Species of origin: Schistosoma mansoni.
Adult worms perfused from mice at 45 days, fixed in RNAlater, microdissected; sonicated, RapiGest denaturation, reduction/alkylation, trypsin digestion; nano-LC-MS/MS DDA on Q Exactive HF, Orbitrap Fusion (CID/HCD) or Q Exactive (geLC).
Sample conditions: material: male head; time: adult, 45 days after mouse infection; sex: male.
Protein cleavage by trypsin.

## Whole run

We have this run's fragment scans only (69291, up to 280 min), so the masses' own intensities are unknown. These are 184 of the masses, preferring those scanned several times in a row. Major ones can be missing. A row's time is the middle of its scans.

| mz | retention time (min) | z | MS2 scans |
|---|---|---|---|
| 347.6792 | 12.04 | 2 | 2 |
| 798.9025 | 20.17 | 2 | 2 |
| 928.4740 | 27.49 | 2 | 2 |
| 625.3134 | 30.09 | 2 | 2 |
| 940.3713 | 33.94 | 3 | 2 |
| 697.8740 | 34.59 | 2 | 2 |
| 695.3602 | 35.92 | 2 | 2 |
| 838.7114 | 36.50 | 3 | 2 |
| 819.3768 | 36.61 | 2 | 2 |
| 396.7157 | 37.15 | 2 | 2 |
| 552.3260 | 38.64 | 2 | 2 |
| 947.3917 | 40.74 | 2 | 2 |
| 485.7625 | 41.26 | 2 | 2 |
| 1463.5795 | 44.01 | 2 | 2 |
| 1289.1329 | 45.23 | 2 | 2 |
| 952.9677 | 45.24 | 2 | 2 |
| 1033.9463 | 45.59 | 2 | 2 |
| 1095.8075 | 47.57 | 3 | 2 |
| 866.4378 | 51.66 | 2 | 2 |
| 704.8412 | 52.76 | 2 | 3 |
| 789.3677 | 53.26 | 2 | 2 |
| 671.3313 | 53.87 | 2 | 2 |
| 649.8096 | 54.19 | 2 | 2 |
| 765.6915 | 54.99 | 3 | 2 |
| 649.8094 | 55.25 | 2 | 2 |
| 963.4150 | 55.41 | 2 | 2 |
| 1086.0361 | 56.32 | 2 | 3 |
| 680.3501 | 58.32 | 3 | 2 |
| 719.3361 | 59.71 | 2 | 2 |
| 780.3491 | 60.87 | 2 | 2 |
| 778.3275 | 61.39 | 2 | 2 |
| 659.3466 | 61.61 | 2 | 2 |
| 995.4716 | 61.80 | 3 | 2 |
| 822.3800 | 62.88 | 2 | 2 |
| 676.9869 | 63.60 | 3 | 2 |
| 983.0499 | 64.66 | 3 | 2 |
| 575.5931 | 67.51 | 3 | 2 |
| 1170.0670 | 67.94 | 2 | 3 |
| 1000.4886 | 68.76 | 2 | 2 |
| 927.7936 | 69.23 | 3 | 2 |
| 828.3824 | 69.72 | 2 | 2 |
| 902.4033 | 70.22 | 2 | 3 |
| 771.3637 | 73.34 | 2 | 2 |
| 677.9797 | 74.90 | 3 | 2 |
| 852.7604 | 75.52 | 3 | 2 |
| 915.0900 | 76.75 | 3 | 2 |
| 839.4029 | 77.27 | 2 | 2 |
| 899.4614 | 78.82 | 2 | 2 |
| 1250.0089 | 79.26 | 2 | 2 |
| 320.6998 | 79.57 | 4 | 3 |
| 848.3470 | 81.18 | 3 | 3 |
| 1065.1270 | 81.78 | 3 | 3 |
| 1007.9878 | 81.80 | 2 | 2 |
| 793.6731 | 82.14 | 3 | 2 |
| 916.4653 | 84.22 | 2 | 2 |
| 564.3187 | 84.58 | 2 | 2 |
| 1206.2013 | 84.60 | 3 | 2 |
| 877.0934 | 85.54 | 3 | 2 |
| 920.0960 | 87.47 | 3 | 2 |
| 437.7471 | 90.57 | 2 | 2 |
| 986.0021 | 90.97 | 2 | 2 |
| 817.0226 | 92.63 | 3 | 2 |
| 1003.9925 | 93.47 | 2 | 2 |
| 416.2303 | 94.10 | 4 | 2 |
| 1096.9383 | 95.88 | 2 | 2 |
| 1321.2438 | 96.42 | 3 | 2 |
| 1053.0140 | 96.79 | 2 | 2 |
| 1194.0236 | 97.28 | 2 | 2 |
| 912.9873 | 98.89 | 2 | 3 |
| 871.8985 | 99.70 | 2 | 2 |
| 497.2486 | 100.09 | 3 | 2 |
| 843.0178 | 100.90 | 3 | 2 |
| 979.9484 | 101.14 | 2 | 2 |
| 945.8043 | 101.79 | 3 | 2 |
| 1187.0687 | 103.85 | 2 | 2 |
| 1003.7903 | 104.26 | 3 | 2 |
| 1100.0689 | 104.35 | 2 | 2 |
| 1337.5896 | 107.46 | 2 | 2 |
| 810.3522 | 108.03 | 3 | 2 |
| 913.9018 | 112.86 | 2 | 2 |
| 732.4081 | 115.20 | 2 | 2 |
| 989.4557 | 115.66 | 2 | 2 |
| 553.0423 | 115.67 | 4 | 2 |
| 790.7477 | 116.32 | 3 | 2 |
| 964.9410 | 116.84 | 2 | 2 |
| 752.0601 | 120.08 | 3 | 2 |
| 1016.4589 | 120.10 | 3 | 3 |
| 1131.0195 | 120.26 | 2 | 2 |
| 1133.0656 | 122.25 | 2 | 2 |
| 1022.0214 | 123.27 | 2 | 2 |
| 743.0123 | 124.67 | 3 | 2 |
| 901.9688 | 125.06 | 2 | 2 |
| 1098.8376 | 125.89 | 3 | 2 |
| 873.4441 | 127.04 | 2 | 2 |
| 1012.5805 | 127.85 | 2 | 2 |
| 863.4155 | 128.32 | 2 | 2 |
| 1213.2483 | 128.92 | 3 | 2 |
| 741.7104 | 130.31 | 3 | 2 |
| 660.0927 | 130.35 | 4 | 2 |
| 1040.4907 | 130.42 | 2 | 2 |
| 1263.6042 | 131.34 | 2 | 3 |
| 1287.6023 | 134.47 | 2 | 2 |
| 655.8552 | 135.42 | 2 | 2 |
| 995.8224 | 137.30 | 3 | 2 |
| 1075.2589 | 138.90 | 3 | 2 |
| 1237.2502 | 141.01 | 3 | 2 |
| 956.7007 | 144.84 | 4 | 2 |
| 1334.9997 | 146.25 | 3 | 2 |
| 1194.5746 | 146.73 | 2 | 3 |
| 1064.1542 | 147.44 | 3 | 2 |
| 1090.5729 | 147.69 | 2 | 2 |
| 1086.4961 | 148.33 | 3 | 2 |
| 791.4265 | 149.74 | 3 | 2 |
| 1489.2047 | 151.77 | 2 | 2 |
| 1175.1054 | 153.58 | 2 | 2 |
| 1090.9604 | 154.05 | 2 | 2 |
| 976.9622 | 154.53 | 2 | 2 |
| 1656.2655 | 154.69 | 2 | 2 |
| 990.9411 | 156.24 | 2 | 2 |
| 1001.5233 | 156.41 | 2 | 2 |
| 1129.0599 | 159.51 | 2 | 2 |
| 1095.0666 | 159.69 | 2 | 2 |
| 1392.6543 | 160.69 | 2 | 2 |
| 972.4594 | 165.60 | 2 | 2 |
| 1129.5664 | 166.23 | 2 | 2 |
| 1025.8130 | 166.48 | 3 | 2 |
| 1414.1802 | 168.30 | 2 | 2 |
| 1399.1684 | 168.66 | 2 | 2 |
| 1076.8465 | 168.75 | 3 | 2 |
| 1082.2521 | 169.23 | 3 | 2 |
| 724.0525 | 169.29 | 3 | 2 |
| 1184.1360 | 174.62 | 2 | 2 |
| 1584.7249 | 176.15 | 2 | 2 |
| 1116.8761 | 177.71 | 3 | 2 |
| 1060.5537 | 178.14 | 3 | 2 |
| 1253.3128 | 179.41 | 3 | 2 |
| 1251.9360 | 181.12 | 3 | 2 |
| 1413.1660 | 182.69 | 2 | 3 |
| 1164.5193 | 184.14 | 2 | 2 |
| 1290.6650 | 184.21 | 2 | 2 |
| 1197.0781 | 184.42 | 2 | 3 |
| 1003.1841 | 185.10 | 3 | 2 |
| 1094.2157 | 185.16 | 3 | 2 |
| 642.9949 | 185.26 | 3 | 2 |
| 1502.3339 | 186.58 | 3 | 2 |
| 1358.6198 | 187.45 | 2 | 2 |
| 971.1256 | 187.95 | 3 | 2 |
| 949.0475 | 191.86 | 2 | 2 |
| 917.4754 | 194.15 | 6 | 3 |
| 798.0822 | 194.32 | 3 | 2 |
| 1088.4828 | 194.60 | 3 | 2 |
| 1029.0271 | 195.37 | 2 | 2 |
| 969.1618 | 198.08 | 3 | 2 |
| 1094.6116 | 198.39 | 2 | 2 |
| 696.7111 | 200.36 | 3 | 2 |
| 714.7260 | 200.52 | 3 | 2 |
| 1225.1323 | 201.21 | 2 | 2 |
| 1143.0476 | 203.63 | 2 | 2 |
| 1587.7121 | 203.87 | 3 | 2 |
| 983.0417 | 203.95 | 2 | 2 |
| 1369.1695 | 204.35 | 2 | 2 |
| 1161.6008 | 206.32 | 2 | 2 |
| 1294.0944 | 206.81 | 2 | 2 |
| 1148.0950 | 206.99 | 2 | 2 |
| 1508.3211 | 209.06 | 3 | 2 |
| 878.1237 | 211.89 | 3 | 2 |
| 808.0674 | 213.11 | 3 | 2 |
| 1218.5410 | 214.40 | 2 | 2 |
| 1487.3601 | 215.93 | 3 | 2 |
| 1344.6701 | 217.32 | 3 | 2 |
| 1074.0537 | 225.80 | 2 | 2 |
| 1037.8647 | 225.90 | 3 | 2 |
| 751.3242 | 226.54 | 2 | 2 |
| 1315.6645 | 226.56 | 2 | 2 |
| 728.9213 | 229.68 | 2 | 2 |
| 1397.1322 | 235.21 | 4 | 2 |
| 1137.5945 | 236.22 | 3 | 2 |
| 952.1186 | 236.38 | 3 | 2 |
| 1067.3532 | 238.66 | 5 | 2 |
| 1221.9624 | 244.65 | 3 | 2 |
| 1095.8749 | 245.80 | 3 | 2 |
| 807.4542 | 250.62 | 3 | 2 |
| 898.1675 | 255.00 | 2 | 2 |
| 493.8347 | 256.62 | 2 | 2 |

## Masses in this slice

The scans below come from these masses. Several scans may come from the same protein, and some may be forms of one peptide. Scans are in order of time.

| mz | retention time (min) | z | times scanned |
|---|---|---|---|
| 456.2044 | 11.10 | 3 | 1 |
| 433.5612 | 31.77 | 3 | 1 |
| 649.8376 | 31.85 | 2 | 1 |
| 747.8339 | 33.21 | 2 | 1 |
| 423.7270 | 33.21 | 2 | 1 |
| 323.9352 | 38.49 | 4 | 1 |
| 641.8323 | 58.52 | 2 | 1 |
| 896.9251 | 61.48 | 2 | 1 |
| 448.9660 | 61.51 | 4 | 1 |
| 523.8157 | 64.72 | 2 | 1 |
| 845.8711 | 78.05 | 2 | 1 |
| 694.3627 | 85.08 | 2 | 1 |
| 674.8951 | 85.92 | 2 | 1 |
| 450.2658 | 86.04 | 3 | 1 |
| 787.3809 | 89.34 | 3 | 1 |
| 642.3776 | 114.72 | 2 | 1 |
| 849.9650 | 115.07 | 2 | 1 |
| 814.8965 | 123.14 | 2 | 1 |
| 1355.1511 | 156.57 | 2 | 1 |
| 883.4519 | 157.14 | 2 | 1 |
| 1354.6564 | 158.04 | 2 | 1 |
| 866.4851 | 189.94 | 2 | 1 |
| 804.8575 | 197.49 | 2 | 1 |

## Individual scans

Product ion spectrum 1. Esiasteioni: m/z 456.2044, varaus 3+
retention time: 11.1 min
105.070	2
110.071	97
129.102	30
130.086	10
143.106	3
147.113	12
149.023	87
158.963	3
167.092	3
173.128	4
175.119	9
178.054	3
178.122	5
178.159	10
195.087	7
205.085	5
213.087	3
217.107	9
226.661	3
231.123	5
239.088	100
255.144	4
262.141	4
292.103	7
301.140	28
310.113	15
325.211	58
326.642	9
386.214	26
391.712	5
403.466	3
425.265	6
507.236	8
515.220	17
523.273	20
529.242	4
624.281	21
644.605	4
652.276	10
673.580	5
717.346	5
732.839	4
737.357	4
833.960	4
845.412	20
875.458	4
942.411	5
Peak annotations:
y1 +R 175.119
y4 +GGP 386.214
y5 +H 523.273
y5 2+ 262.141
y7 +GH 717.346
y9 +GA 845.412
y11 2+ +PD 529.242
b3 +DGH 310.113
y2-NH3 255.144
b3-H2O 292.103
immonium H 110.071
Likeliest peptide: DGHPDGAGHHGGPR
Chance of being right: 90%
From: Putative heterogeneous nuclear ribonucleoprotein (Hnrnp) (A0A3Q0KU69)

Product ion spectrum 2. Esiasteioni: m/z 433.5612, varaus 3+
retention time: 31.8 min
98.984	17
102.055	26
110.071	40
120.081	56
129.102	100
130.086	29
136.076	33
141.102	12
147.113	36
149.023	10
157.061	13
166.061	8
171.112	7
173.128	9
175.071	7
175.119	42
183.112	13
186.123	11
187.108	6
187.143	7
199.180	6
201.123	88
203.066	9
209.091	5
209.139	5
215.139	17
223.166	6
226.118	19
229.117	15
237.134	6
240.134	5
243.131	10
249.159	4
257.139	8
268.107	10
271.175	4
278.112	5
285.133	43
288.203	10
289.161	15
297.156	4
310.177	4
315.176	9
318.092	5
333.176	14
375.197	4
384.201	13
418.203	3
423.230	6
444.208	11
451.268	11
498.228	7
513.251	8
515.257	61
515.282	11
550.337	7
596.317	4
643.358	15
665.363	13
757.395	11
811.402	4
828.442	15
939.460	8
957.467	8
Peak annotations:
y1 +R 175.119
y2 +N 289.161
y3 +E 418.203
y4 +P 515.257
y5 +K 643.358
y6 +N 757.395
y7 +A 828.442
y8 +E 957.467
b2 +DL 229.117
y4-NH3 498.228
y7-NH3 811.402
y8-H2O 939.460
b7-NH3 2+ 384.201
a2 201.123
immonium E 102.055
Likeliest peptide: DLLEANKPENR
Chance of being right: 99%
From: Purple acid phosphatase (A0A3Q0KN95)

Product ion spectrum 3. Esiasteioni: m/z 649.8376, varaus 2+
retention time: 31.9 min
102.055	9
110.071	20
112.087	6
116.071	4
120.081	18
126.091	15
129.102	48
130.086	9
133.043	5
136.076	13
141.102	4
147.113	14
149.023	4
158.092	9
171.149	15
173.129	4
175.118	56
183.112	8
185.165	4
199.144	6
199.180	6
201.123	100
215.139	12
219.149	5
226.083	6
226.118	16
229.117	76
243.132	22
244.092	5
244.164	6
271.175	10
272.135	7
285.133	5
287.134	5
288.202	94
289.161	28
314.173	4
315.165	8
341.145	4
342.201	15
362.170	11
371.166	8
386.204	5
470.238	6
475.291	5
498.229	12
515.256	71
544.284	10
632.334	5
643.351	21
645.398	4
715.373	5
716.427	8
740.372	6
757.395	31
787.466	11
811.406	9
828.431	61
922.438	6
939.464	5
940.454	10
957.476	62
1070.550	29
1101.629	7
Same neutral mass as scan 2, in a different charge state and at about the same time. Recurring here: scan 2's b2, y1, y2, y4, y5, y6, y7 and y8.
Peak annotations:
y1 +R 175.118
y2 +N 289.161
y4 +PE 515.256
y5 +K 643.351
y6 +N 757.395
y7 +A 828.431
y8 +E 957.476
y9 +L 1070.550
b2 +DL 229.117
b3 +L 342.201
y1-NH3 158.092
y2-NH3 272.135
y4-NH3 498.229
y6-NH3 740.372
y7-NH3 811.406
y8-H2O 939.464
y8-NH3 940.454
y8-H2O 2+ 470.238
a2 201.123
int LE-CO 215.139
int EN-H2O 226.083
int LE 243.132
int EN 244.092
int LEA 314.173
int PEN 341.145
immonium E 102.055
immonium R-NH3 112.087
Likeliest peptide: DLLEANKPENR
Chance of being right: 99%
From: Purple acid phosphatase (A0A3Q0KN95)

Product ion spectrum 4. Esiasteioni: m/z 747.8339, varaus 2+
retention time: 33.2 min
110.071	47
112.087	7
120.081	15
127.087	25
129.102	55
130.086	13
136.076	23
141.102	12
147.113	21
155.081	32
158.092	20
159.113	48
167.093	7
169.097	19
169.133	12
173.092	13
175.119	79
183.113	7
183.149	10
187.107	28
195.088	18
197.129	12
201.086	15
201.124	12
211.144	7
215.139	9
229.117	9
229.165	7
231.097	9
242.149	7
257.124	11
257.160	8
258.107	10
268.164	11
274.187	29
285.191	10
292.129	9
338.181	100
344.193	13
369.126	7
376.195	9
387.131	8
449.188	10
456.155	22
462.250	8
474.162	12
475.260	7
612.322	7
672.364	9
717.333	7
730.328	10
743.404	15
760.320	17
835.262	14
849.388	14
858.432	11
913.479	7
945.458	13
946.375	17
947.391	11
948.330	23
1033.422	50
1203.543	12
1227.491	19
Peak annotations:
y1 +R 175.119
y2 +Y 338.181
y6 760.320
y8 +GE 946.375
y9 +S 1033.422
y11 +GH 1227.491
b2 +GP 155.081
b3 +I 268.164
b5 +GH 462.250
y1-NH3 158.092
b8-H2O 717.333
a2 127.087
immonium H 110.071
immonium R-NH3 112.087
immonium Y 136.076
Likeliest peptide: GPIGHSGEGYSDYR
Chance of being right: 99%
From: Putative heterogeneous nuclear ribonucleoprotein (Hnrnp) (A0A3Q0KU69)

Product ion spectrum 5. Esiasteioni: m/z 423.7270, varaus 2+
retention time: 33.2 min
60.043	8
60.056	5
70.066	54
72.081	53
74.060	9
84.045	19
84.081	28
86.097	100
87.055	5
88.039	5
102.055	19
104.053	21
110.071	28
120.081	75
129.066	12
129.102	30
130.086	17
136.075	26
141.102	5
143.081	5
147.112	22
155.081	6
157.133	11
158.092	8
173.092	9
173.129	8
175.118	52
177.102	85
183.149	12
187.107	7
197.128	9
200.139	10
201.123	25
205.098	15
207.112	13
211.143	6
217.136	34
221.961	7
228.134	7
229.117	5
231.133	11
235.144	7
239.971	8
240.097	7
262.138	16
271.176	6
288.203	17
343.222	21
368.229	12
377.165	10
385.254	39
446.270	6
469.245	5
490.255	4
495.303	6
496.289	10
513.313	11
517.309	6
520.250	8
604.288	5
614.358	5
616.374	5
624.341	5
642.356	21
Peak annotations:
y1 +R 175.118
y2 +I 288.203
y3 +P 385.254
y4 +Q 513.313
y5 +E 642.356
b2 +GF 205.098
y1-NH3 158.092
y2-NH3 271.176
y3-NH3 368.229
y4-H2O 495.303
y4-NH3 496.289
y5-H2O 624.341
a2 177.102
int PI-CO 183.149
int PI 211.143
immonium P 70.066
immonium E-H2O 84.045
immonium L/I 86.097
immonium E 102.055
immonium F 120.081
Likeliest peptide: GFEQPIR
Chance of being right: 99%
From: Transmembrane 9 superfamily member (A0A5K4F0B1)

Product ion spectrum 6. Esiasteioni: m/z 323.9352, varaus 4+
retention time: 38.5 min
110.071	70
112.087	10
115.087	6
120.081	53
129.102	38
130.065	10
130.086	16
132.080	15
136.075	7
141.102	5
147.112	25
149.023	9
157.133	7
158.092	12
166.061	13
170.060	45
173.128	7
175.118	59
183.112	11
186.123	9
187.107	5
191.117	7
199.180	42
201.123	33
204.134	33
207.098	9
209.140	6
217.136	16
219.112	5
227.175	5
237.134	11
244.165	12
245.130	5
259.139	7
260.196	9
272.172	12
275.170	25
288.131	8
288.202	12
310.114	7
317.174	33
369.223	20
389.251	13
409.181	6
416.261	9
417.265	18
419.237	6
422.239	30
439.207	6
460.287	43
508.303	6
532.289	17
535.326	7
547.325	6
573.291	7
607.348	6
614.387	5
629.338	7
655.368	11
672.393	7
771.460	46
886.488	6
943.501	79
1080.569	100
Peak annotations:
y1 +R 175.118
y2 +P 272.172
y3 +P 369.223
y5 +FR 672.393
y6 +V 771.460
y7 +D 886.488
y8 +G 943.501
y9 +H 1080.569
y1-NH3 158.092
y4-NH3 508.303
y5-NH3 655.368
int VH-CO 209.140
int VH 237.134
int HGD 310.114
int VHGD 409.181
immonium H 110.071
immonium R-NH3 112.087
immonium F 120.081
Likeliest peptide: LVHGDVFRPPR
Chance of being right: 99%
From: Transmembrane 9 superfamily member (A0A5K4F0B1)

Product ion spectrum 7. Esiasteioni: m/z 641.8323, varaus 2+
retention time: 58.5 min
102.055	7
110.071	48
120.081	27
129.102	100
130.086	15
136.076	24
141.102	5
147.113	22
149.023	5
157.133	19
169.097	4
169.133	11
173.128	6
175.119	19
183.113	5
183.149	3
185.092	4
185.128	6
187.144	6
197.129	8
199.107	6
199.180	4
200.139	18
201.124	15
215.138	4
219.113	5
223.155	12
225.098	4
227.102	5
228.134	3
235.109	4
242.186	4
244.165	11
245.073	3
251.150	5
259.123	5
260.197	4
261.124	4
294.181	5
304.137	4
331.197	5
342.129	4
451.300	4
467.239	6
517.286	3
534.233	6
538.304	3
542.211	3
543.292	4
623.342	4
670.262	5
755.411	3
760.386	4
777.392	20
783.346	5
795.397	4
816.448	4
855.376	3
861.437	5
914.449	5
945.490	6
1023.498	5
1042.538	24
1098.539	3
Peak annotations:
y1 +K 147.113
y2 +P 244.165
y3 +S 331.197
y6 +PYW 777.392
y7 +H 914.449
y9 +PS 1098.539
b2 +AL 185.128
y1-H2O 129.102
y1-NH3 130.086
a2 157.133
int PYWS 534.233
immonium H 110.071
immonium Y 136.076
Likeliest peptide: ALPSHPYWSPK
Chance of being right: 99%
From: Purple acid phosphatase (A0A3Q0KN95)

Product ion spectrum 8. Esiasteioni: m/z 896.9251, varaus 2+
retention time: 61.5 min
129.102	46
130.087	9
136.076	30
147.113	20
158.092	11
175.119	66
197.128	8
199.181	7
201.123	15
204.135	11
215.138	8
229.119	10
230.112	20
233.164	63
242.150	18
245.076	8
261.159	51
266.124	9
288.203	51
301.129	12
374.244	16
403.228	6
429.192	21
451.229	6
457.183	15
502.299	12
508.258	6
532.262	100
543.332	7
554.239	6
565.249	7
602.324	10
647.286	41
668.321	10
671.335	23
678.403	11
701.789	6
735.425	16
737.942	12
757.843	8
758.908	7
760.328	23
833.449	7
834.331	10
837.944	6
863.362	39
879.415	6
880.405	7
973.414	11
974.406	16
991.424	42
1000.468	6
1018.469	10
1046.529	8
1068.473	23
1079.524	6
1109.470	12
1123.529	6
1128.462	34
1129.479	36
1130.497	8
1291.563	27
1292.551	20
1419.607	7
Peak annotations:
y1 +R 175.119
y4 +GHY 532.262
y5 +D 647.286
y7 +TD 863.362
y8 +Q 991.424
y9 +H 1128.462
y10 +Y 1291.563
y11 +Q 1419.607
b2 +FI 261.159
b3 +L 374.244
b4 +Q 502.299
y1-NH3 158.092
y8-H2O 973.414
y8-NH3 974.406
y11-NH3 2+ 701.789
y12-H2O 2+ 757.843
a2 233.164
int QT 230.112
int LQ 242.150
int HQ 266.124
int YH 301.129
immonium Y 136.076
Likeliest peptide: FILQYHQTDDGHYR
Chance of being right: 99%
From: Transmembrane 9 superfamily member (A0A5K4F0B1)

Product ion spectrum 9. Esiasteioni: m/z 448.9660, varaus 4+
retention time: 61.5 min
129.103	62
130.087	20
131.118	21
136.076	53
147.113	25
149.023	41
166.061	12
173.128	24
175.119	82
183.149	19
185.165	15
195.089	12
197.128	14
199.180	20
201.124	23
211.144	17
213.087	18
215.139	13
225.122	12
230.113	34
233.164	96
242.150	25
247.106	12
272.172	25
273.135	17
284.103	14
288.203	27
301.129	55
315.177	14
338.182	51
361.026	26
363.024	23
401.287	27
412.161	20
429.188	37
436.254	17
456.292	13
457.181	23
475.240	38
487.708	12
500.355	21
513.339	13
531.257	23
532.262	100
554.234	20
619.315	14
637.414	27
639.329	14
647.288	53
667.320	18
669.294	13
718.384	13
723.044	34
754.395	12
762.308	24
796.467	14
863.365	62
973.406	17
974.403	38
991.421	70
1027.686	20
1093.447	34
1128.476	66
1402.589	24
Same neutral mass as scan 8, at another charge and at about the same time. Recurring here: that scan's y1, y4, y5, y7, y8 and y9.
Peak annotations:
y1 +R 175.119
y2 +Y 338.182
y3 +H 475.240
y4 +G 532.262
y5 +D 647.288
y6 +D 762.308
y7 +T 863.365
y8 +Q 991.421
y9 +H 1128.476
y8-H2O 973.406
y8-NH3 974.403
a2 233.164
int GH 195.089
int QT 230.113
int LQ 242.150
int YH-CO 273.135
int YH 301.129
int QYH 429.188
immonium Y 136.076
Likeliest peptide: FILQYHQTDDGHYR
Chance of being right: 99%
From: Transmembrane 9 superfamily member (A0A5K4F0B1)

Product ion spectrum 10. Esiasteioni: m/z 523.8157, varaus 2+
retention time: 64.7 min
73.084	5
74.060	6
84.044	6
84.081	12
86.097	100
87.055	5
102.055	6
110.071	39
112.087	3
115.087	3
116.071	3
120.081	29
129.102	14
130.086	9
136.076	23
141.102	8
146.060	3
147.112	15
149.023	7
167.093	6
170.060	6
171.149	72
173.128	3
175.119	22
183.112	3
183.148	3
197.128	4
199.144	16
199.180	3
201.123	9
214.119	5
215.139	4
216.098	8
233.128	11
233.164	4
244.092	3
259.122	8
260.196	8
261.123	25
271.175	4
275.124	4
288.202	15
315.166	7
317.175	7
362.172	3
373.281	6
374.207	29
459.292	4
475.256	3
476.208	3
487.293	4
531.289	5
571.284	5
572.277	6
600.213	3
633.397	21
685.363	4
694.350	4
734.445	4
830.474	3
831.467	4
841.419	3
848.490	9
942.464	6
Peak annotations:
y1 +K 147.112
y2 +I 260.196
y3 +L 373.281
y5 +PY 633.397
y6 +T 734.445
y7 +N 848.490
b2 +VV 199.144
y1-H2O 129.102
y1-NH3 130.086
y7-H2O 830.474
y7-NH3 831.467
a2 171.149
int VN 214.119
int NT 216.098
int PY-CO 233.128
int PY 261.123
int VNT 315.166
int TPY 362.172
int PYL 374.207
int TPYL 475.256
int PYLI 487.293
immonium T 74.060
immonium K-NH3 84.081
immonium L/I 86.097
immonium N 87.055
immonium Y 136.076
Likeliest peptide: VVNTPYLIK
Chance of being right: 99%
From: Transmembrane 9 superfamily member (A0A5K4F0B1)

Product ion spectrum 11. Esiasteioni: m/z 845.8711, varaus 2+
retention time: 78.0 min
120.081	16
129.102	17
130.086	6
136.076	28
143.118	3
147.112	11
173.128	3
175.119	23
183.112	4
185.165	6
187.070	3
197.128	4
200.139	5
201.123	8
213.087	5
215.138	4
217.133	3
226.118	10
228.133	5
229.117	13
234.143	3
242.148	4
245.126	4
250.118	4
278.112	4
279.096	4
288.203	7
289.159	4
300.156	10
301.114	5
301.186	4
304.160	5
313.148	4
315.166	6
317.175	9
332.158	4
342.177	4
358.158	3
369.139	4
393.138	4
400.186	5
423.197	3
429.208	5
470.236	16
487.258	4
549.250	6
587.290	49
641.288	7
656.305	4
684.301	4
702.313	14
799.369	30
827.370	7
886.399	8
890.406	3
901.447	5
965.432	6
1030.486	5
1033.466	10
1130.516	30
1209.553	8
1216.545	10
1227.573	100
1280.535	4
Peak annotations:
y1 +R 175.119
y2 +N 289.159
y6 587.290
y7 +N[+0.9840] 702.313
y8 +P 799.369
y8 2+ 400.186
y9 +S 886.399
y10 +F 1033.466
y11 +P 1130.516
y12 +P 1227.573
b3 +GGY 278.112
b4 +D 393.138
y7-H2O 684.301
y12-H2O 1209.553
y13-NH3 2+ 641.288
a3 250.118
int DA 187.070
int PN[+0.9840] 213.087
int PF-CO 217.133
int PF 245.126
int YD 279.096
int PFS 332.158
int PPF 342.177
int PPFS 429.208
immonium F 120.081
immonium Y 136.076
Likeliest peptide: GGYDAPPFSPN[+0.9840]GSGPNR
Chance of being right: 98%
From: Putative heterogeneous nuclear ribonucleoprotein (Hnrnp) (A0A3Q0KU69)

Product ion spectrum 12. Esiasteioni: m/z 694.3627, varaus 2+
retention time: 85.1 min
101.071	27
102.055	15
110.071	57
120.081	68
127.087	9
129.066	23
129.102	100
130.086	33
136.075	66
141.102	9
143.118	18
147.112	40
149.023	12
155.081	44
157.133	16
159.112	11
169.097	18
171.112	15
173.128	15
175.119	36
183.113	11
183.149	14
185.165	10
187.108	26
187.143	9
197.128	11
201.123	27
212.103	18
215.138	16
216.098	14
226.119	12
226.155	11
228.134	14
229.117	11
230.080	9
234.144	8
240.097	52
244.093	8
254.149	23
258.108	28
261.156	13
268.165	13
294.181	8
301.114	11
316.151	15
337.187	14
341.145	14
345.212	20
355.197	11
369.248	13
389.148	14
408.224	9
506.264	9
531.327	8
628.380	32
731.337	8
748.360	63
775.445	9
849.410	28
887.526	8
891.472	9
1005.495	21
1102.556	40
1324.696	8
Peak annotations:
y1 +K 147.112
y2 +N 261.156
y3 +F 408.224
y6 +PNE 748.360
y7 +T 849.410
y9 +GV 1005.495
y10 +P 1102.556
b2 +VS 187.108
y1-H2O 129.102
y1-NH3 130.086
y6-NH3 731.337
b2-H2O 169.097
b3-H2O 268.165
a2 159.112
int VPG 254.149
int PNE 341.145
int PGVT 355.197
immonium E 102.055
immonium F 120.081
Likeliest peptide: VSVPGVTPNEFNK
Chance of being right: 99%
From: Transmembrane 9 superfamily member (A0A5K4F0B1)

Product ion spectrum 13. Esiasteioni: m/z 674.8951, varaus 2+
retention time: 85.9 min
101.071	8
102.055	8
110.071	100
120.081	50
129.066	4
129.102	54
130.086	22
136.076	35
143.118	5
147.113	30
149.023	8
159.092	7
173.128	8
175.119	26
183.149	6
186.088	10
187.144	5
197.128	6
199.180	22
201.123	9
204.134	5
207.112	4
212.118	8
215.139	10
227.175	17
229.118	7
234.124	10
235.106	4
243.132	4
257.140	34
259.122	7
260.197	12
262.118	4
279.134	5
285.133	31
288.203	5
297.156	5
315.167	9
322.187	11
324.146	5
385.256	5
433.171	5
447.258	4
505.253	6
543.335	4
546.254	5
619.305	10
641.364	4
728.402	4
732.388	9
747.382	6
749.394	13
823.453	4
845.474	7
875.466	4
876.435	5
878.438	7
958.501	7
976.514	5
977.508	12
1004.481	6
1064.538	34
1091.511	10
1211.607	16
Peak annotations:
y1 +K 147.113
y2 +I 260.197
y7 823.453
b6 641.364
b7 +S 728.402
b8 +F 875.466
b9 +T 976.514
y1-H2O 129.102
y1-NH3 130.086
b3-NH3 297.156
b9-H2O 958.501
immonium Q 101.071
immonium F 120.081
Likeliest peptide: KGQVIDSFTIIK
Chance of being right: 99%
From: Purple acid phosphatase (A0A3Q0KN95)
Probable second peptide in the scan: HFSVEGQLEFR/2 at m/z 674.84, with y1 175.119, b2 285.133, y2 322.187, y6 749.394, y7 878.438, y8 977.508, y9 1064.538, y10 1211.607

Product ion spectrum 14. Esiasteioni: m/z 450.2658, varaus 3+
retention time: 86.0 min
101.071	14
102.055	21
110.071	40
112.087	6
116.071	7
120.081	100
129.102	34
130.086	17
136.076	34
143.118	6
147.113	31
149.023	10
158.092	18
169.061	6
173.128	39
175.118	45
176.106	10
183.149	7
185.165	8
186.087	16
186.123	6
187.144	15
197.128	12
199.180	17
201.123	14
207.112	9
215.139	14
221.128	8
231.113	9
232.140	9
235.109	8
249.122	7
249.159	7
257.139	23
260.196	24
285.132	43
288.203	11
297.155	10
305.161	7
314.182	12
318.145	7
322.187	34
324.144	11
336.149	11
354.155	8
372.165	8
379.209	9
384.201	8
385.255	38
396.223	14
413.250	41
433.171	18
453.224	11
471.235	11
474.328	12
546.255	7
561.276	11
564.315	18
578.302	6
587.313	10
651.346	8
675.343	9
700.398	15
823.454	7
Same neutral mass as scan 13, at another charge and at about the same time. The peaks in common include scan 13's y1, y2 and y7.
Peak annotations:
y1 +K 147.113
y2 +I 260.196
y3 2+ +I 187.144
y4 +T 474.328
y7 +DSF 823.454
b2 +KG 186.123
b3 +Q 314.182
b4 +V 413.250
y1-H2O 129.102
y1-NH3 130.086
b3-NH3 297.155
b4-NH3 396.223
a4 385.255
immonium Q 101.071
immonium F 120.081
Likeliest peptide: KGQVIDSFTIIK
Chance of being right: 99%
From: Purple acid phosphatase (A0A3Q0KN95)

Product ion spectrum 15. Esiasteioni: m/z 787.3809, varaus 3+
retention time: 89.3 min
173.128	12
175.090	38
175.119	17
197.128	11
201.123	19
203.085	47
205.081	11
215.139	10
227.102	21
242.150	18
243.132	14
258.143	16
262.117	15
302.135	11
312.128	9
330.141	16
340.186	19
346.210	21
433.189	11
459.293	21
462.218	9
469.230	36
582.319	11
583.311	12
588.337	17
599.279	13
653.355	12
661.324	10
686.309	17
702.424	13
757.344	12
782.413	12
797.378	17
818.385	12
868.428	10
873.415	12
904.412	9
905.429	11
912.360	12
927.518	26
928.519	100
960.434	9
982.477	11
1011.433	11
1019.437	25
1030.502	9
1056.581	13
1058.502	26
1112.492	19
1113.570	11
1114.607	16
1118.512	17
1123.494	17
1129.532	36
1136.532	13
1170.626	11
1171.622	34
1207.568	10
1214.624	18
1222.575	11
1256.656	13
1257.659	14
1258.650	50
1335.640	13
Peak annotations:
y4 462.218
y5 +H 599.279
y6 +S 686.309
y7 +A 757.344
y8 +F 904.412
y9 +D 1019.437
y10 +V 1118.512
b2 +FN 262.117
b10 1058.502
b11 +A 1129.532
y2-NH3 201.123
a10 1030.502
Likeliest peptide: FNAANRPTGEAIVDFASHDEAK
Chance of being right: 90%
From: Putative heterogeneous nuclear ribonucleoprotein (Hnrnp) (A0A3Q0KU69)
Probable second peptide in the scan: AMISGGGAPEIEIAQK/2 at m/z 786.41, with b2 203.085, y3 346.210, y4 459.293, y5 588.337, y8 927.518

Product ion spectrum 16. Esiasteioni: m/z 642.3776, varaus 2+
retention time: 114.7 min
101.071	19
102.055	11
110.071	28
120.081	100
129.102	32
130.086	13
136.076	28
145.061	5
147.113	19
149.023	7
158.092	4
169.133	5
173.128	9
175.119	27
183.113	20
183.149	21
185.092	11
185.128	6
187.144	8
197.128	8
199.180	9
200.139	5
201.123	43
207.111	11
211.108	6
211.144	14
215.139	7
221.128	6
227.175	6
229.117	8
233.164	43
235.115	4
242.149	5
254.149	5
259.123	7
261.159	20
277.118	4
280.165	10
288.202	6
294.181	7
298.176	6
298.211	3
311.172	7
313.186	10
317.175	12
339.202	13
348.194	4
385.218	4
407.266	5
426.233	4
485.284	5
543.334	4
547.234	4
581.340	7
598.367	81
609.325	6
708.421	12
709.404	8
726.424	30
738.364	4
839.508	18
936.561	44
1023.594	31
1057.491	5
Peak annotations:
y1 +R 175.119
y2 +I 288.202
y5 +PVN 598.367
y6 +Q 726.424
y7 +L 839.508
y8 +P 936.561
y9 +S 1023.594
b2 +FL 261.159
b3 +S 348.194
y1-NH3 158.092
y3-NH3 385.218
y5-NH3 581.340
y6-NH3 709.404
a2 233.164
int PV-CO 169.133
int LS-CO 173.128
int LS-H2O 183.113
int PL-CO 183.149
int SP 185.092
int PV 197.128
int LS 201.123
int PL 211.144
int LQ 242.149
int LSP-H2O 280.165
int LSP 298.176
int PVN 311.172
int PLQ 339.202
int SPLQ 426.233
immonium Q 101.071
immonium F 120.081
Likeliest peptide: FLSPLQPVNIR
Chance of being right: 99%
From: Putative heterogeneous nuclear ribonucleoprotein (Hnrnp) (A0A3Q0KU69)

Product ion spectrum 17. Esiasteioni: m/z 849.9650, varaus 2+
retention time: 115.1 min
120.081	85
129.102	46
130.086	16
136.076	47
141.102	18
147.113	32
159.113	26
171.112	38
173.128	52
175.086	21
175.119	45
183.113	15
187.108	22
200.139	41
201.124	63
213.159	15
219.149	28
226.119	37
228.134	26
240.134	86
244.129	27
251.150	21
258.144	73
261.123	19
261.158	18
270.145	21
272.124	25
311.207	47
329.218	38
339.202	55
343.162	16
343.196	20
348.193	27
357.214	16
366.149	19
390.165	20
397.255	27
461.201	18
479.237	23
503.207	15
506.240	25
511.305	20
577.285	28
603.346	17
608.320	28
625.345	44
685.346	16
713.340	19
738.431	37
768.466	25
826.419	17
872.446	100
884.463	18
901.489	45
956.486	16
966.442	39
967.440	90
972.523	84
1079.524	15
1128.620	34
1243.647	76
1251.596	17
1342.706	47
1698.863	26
Peak annotations:
y1 +K 147.113
y3 +HL 397.255
y4 +N 511.305
y5 +N 625.345
y6 +I 738.431
y7 +Y 901.489
y8 +A 972.523
y10 +GV 1128.620
y11 +D 1243.647
y12 +V 1342.706
b2 +LG 171.112
b3 +S 258.144
b4 +V 357.214
y1-H2O 129.102
y1-NH3 130.086
y5-NH3 608.320
y7-NH3 884.463
b3-H2O 240.134
b4-H2O 339.202
a4 329.218
int GSV-H2O 226.119
int GVA 228.134
int GSV 244.129
int VDG 272.124
int DGVA 343.162
int GSVV 343.196
int NNH 366.149
int INNH 479.237
immonium Y 136.076
Likeliest peptide: LGSVVDGVAYINNHLK
Chance of being right: 99%
From: Transmembrane 9 superfamily member (A0A5K4F0B1)
Probable second peptide in the scan: SIFVGNIPYEATEEK/2 at m/z 848.93, with b2 201.124, b3 348.193, y5 577.285, y8 966.442, y9 1079.524

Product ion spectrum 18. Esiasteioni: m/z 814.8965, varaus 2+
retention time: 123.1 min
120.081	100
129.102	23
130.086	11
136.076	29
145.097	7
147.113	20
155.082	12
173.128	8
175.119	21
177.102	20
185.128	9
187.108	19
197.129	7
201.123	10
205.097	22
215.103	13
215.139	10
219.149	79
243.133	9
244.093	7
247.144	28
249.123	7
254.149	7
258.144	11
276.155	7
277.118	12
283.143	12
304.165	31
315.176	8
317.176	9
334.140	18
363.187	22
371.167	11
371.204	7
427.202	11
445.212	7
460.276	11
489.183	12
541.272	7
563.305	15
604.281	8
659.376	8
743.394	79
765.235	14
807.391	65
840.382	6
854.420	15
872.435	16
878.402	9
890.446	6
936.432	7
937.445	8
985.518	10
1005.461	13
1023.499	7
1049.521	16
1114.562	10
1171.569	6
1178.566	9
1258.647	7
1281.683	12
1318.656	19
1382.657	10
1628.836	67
Peak annotations:
y1 +K 147.113
y2 +E 276.155
y3 +S 363.187
y5 +SI 563.305
y7 +PM[+15.9949] 807.391
y8 +E 936.432
y9 +I 1049.521
y10 +E 1178.566
y12 +GF 1382.657
b2 +FV 247.144
b3 +G 304.165
y1-H2O 129.102
y1-NH3 130.086
y2-H2O 258.144
y7-CH4SO 743.394
y8-CH4SO 872.435
y9-CH4SO 985.518
y10-CH4SO 1114.562
y12-CH4SO 1318.656
a2 219.149
int GFE 334.140
int PM[+15.9949]SI 445.212
immonium F 120.081
Likeliest peptide: FVGFEIEPM[+15.9949]SISEK
Chance of being right: 99%
From: Transmembrane 9 superfamily member (A0A5K4F0B1)

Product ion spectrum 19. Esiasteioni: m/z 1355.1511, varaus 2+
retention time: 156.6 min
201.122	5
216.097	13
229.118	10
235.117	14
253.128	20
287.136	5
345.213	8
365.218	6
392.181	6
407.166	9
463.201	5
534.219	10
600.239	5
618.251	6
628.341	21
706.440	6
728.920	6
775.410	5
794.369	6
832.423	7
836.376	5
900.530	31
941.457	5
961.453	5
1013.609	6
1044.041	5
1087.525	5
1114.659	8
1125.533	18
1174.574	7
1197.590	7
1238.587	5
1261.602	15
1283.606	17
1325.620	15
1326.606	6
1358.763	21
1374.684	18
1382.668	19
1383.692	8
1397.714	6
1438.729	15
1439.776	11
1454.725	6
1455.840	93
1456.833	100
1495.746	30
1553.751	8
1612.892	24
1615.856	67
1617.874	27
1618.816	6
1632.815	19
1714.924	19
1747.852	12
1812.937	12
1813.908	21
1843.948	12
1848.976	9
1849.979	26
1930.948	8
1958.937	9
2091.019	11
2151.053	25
Peak annotations:
y9 900.530
y10 +I 1013.609
y11 +T 1114.659
y13 +PF 1358.763
y14 +P 1455.840
y15 +C[+57.0215] 1615.856
y16 +V 1714.924
y17 +E 1843.948
y19 +C[+57.0215]S 2091.019
b6 618.251
b6-H2O 600.239
int SGA 216.097
int NTA 287.136
y14 iso1 1456.833
Likeliest peptide: MAENTAC[+57.0215]SEVC[+57.0215]PPFTISGANAVLLR selected as M+1
Chance of being right: 90%
From: Transmembrane 9 superfamily member (A0A5K4F0B1)

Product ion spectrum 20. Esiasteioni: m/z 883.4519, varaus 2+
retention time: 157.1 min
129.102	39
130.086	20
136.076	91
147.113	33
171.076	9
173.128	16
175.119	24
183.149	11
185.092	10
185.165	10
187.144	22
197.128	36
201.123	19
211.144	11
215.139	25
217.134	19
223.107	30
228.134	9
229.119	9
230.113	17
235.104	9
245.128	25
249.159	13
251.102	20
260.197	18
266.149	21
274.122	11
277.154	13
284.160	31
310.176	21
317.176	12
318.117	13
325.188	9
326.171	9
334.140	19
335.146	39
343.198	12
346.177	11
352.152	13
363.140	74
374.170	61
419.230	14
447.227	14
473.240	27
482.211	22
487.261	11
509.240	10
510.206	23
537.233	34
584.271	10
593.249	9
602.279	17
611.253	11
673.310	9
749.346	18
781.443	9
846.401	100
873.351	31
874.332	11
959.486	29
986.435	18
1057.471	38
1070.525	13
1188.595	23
Peak annotations:
y1 +K 147.113
y2 +Y 310.176
y3 +Y 473.240
y4 +E 602.279
y5 +F 749.346
y6 +P 846.401
y7 +L 959.486
y9 +TQ 1188.595
b2 +LT 215.139
y1-H2O 129.102
y1-NH3 130.086
y4-H2O 584.271
y8-NH3 1070.525
b2-H2O 197.128
b3-H2O 284.160
b4-H2O 447.227
a2 187.144
int LTQ-H2O 325.188
int TSY-H2O 334.140
int LTQ 343.198
int TSY 352.152
int PFE 374.170
int PFEY 537.233
immonium Y 136.076
Likeliest peptide: LTSYLTQLPFEYYK
Chance of being right: 99%
From: Transmembrane 9 superfamily member (A0A5K4F0B1)

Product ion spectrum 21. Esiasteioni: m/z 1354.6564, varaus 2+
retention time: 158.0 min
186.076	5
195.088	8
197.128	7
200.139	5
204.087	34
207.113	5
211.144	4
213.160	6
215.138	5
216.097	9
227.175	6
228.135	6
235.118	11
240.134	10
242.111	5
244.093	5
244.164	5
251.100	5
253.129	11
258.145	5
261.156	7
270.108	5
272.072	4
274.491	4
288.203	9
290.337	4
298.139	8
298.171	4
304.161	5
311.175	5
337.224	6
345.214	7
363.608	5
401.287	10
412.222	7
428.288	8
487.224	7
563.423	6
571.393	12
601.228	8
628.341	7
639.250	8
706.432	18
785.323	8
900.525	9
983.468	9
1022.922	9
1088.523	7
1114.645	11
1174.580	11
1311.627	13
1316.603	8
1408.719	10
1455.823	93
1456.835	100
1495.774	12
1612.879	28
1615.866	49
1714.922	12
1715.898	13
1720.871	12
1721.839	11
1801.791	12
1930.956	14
Peak annotations:
y2 +LR 288.203
y3 +L 401.287
y5 +AV 571.393
y9 900.525
y11 +TI 1114.645
y14 +PPF 1455.823
y15 +C[+57.0215] 1615.866
y16 +V 1714.922
b6-NH3 601.228
int SGA 216.097
int ISG-H2O 240.134
int ISG 258.145
y14 iso1 1456.835
Likeliest peptide: MAENTAC[+57.0215]SEVC[+57.0215]PPFTISGANAVLLR
Chance of being right: 90%
From: Transmembrane 9 superfamily member (A0A5K4F0B1)

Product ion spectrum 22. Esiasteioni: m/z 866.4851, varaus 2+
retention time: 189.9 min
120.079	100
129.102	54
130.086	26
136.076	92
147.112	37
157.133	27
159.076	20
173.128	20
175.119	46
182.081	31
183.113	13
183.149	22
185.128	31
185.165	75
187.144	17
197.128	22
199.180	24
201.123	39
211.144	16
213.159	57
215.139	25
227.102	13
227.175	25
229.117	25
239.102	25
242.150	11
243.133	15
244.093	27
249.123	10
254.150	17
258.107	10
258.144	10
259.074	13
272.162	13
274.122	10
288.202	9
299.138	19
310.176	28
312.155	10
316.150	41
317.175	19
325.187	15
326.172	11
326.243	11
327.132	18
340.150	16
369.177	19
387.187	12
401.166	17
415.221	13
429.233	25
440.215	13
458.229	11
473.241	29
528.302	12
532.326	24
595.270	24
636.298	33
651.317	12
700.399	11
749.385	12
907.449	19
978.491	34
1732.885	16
Peak annotations:
y1 +K 147.112
y2 +Y 310.176
y3 +Y 473.241
y4 +Y 636.298
y5 +I 749.385
y7 +GT 907.449
y8 +A 978.491
b2 +VI 213.159
b3 +L 326.243
b5 +SD 528.302
y1-H2O 129.102
y1-NH3 130.086
a2 185.165
int IAG 242.150
int GTI-H2O 254.150
int GTI 272.162
int LSD 316.150
int ILSD 429.233
int IYY 440.215
immonium Y 136.076
Likeliest peptide: VILSDLIAGTIYYYK
Chance of being right: 99%
From: Purple acid phosphatase (A0A3Q0KN95)

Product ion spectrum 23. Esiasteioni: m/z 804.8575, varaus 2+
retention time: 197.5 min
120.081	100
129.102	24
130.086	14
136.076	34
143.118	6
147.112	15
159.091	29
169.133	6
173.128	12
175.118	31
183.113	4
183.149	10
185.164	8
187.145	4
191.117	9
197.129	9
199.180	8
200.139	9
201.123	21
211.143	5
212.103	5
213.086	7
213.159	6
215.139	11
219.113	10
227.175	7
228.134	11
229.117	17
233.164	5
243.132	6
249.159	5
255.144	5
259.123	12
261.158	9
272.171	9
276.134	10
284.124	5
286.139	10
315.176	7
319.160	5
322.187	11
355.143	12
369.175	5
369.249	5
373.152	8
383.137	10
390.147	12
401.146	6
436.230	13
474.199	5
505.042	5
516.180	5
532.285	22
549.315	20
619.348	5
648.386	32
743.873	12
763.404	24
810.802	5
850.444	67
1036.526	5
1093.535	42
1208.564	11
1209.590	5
Peak annotations:
y1 +R 175.118
y2 +F 322.187
y3 +N 436.230
y4 +L 549.315
y5 +V 648.386
y6 +D 763.404
y7 +S 850.444
y8 +W 1036.526
y9 +G 1093.535
y10 +D 1208.564
b4 401.146
b5 +D 516.180
y4-NH3 532.285
b4-H2O 383.137
a4 373.152
int SL-CO 173.128
int SL-H2O 183.113
int VL-CO 185.164
int LN-CO 200.139
int SL 201.123
int VL 213.159
int LN 228.134
int LD 229.117
int LDG 286.139
immonium F 120.081
immonium W 159.091
Likeliest peptide: C[+39.9949]GSLDGWSDVLNFR
Chance of being right: 70%
From: Purple acid phosphatase (A0A3Q0KN95), if the peptide is right

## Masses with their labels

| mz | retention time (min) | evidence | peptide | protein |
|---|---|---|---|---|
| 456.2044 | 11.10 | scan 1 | DGHPDGAGHHGGPR | Putative heterogeneous nuclear ribonucleoprotein (Hnrnp) (A0A3Q0KU69) |
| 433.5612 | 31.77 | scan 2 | DLLEANKPENR | Purple acid phosphatase (A0A3Q0KN95) |
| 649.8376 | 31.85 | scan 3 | DLLEANKPENR | Purple acid phosphatase (A0A3Q0KN95) |
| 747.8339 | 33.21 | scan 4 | GPIGHSGEGYSDYR | Putative heterogeneous nuclear ribonucleoprotein (Hnrnp) (A0A3Q0KU69) |
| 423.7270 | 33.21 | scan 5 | GFEQPIR | Transmembrane 9 superfamily member (A0A5K4F0B1) |
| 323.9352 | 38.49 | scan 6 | LVHGDVFRPPR | Transmembrane 9 superfamily member (A0A5K4F0B1) |
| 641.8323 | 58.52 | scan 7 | ALPSHPYWSPK | Purple acid phosphatase (A0A3Q0KN95) |
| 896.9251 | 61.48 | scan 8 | FILQYHQTDDGHYR | Transmembrane 9 superfamily member (A0A5K4F0B1) |
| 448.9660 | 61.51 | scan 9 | FILQYHQTDDGHYR | Transmembrane 9 superfamily member (A0A5K4F0B1) |
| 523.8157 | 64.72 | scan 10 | VVNTPYLIK | Transmembrane 9 superfamily member (A0A5K4F0B1) |
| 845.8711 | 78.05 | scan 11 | GGYDAPPFSPN[+0.9840]GSGPNR | Putative heterogeneous nuclear ribonucleoprotein (Hnrnp) (A0A3Q0KU69) |
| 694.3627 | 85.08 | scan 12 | VSVPGVTPNEFNK | Transmembrane 9 superfamily member (A0A5K4F0B1) |
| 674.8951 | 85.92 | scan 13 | KGQVIDSFTIIK | Purple acid phosphatase (A0A3Q0KN95) |
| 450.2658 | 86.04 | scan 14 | KGQVIDSFTIIK | Purple acid phosphatase (A0A3Q0KN95) |
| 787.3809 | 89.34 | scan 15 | FNAANRPTGEAIVDFASHDEAK | Putative heterogeneous nuclear ribonucleoprotein (Hnrnp) (A0A3Q0KU69) |
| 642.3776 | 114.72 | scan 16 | FLSPLQPVNIR | Putative heterogeneous nuclear ribonucleoprotein (Hnrnp) (A0A3Q0KU69) |
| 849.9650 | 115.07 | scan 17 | LGSVVDGVAYINNHLK | Transmembrane 9 superfamily member (A0A5K4F0B1) |
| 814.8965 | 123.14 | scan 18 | FVGFEIEPM[+15.9949]SISEK | Transmembrane 9 superfamily member (A0A5K4F0B1) |
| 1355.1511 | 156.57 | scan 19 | MAENTAC[+57.0215]SEVC[+57.0215]PPFTISGANAVLLR selected as M+1 | Transmembrane 9 superfamily member (A0A5K4F0B1) |
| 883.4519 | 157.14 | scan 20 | LTSYLTQLPFEYYK | Transmembrane 9 superfamily member (A0A5K4F0B1) |
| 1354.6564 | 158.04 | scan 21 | MAENTAC[+57.0215]SEVC[+57.0215]PPFTISGANAVLLR | Transmembrane 9 superfamily member (A0A5K4F0B1) |
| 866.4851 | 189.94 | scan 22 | VILSDLIAGTIYYYK | Purple acid phosphatase (A0A3Q0KN95) |
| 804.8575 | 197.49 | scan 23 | C[+39.9949]GSLDGWSDVLNFR (uncertain) | Purple acid phosphatase (A0A3Q0KN95), if the peptide is right |

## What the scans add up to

- Scans 1, 4, 11, 15 and 16: 5 peptides of Putative heterogeneous nuclear ribonucleoprotein (Hnrnp) (A0A3Q0KU69). These scans cover residues 210-240, 316-326, 329-350 and 452-465 of its 472 residues.
- Scans 2, 3, 7, 13, 14 and 22: 4 peptides of Purple acid phosphatase (A0A3Q0KN95). These scans cover residues 92-106, 121-131, 265-275 and 430-441 of its 465 residues. Scan 23 may belong here too.
- Scans 5, 6, 8, 9, 10, 12, 17, 18, 19, 20 and 21: 9 peptides of Transmembrane 9 superfamily member (A0A5K4F0B1). These scans cover residues 19-31, 42-55, 81-114, 152-195, 307-317 and 454-460 of its 633 residues.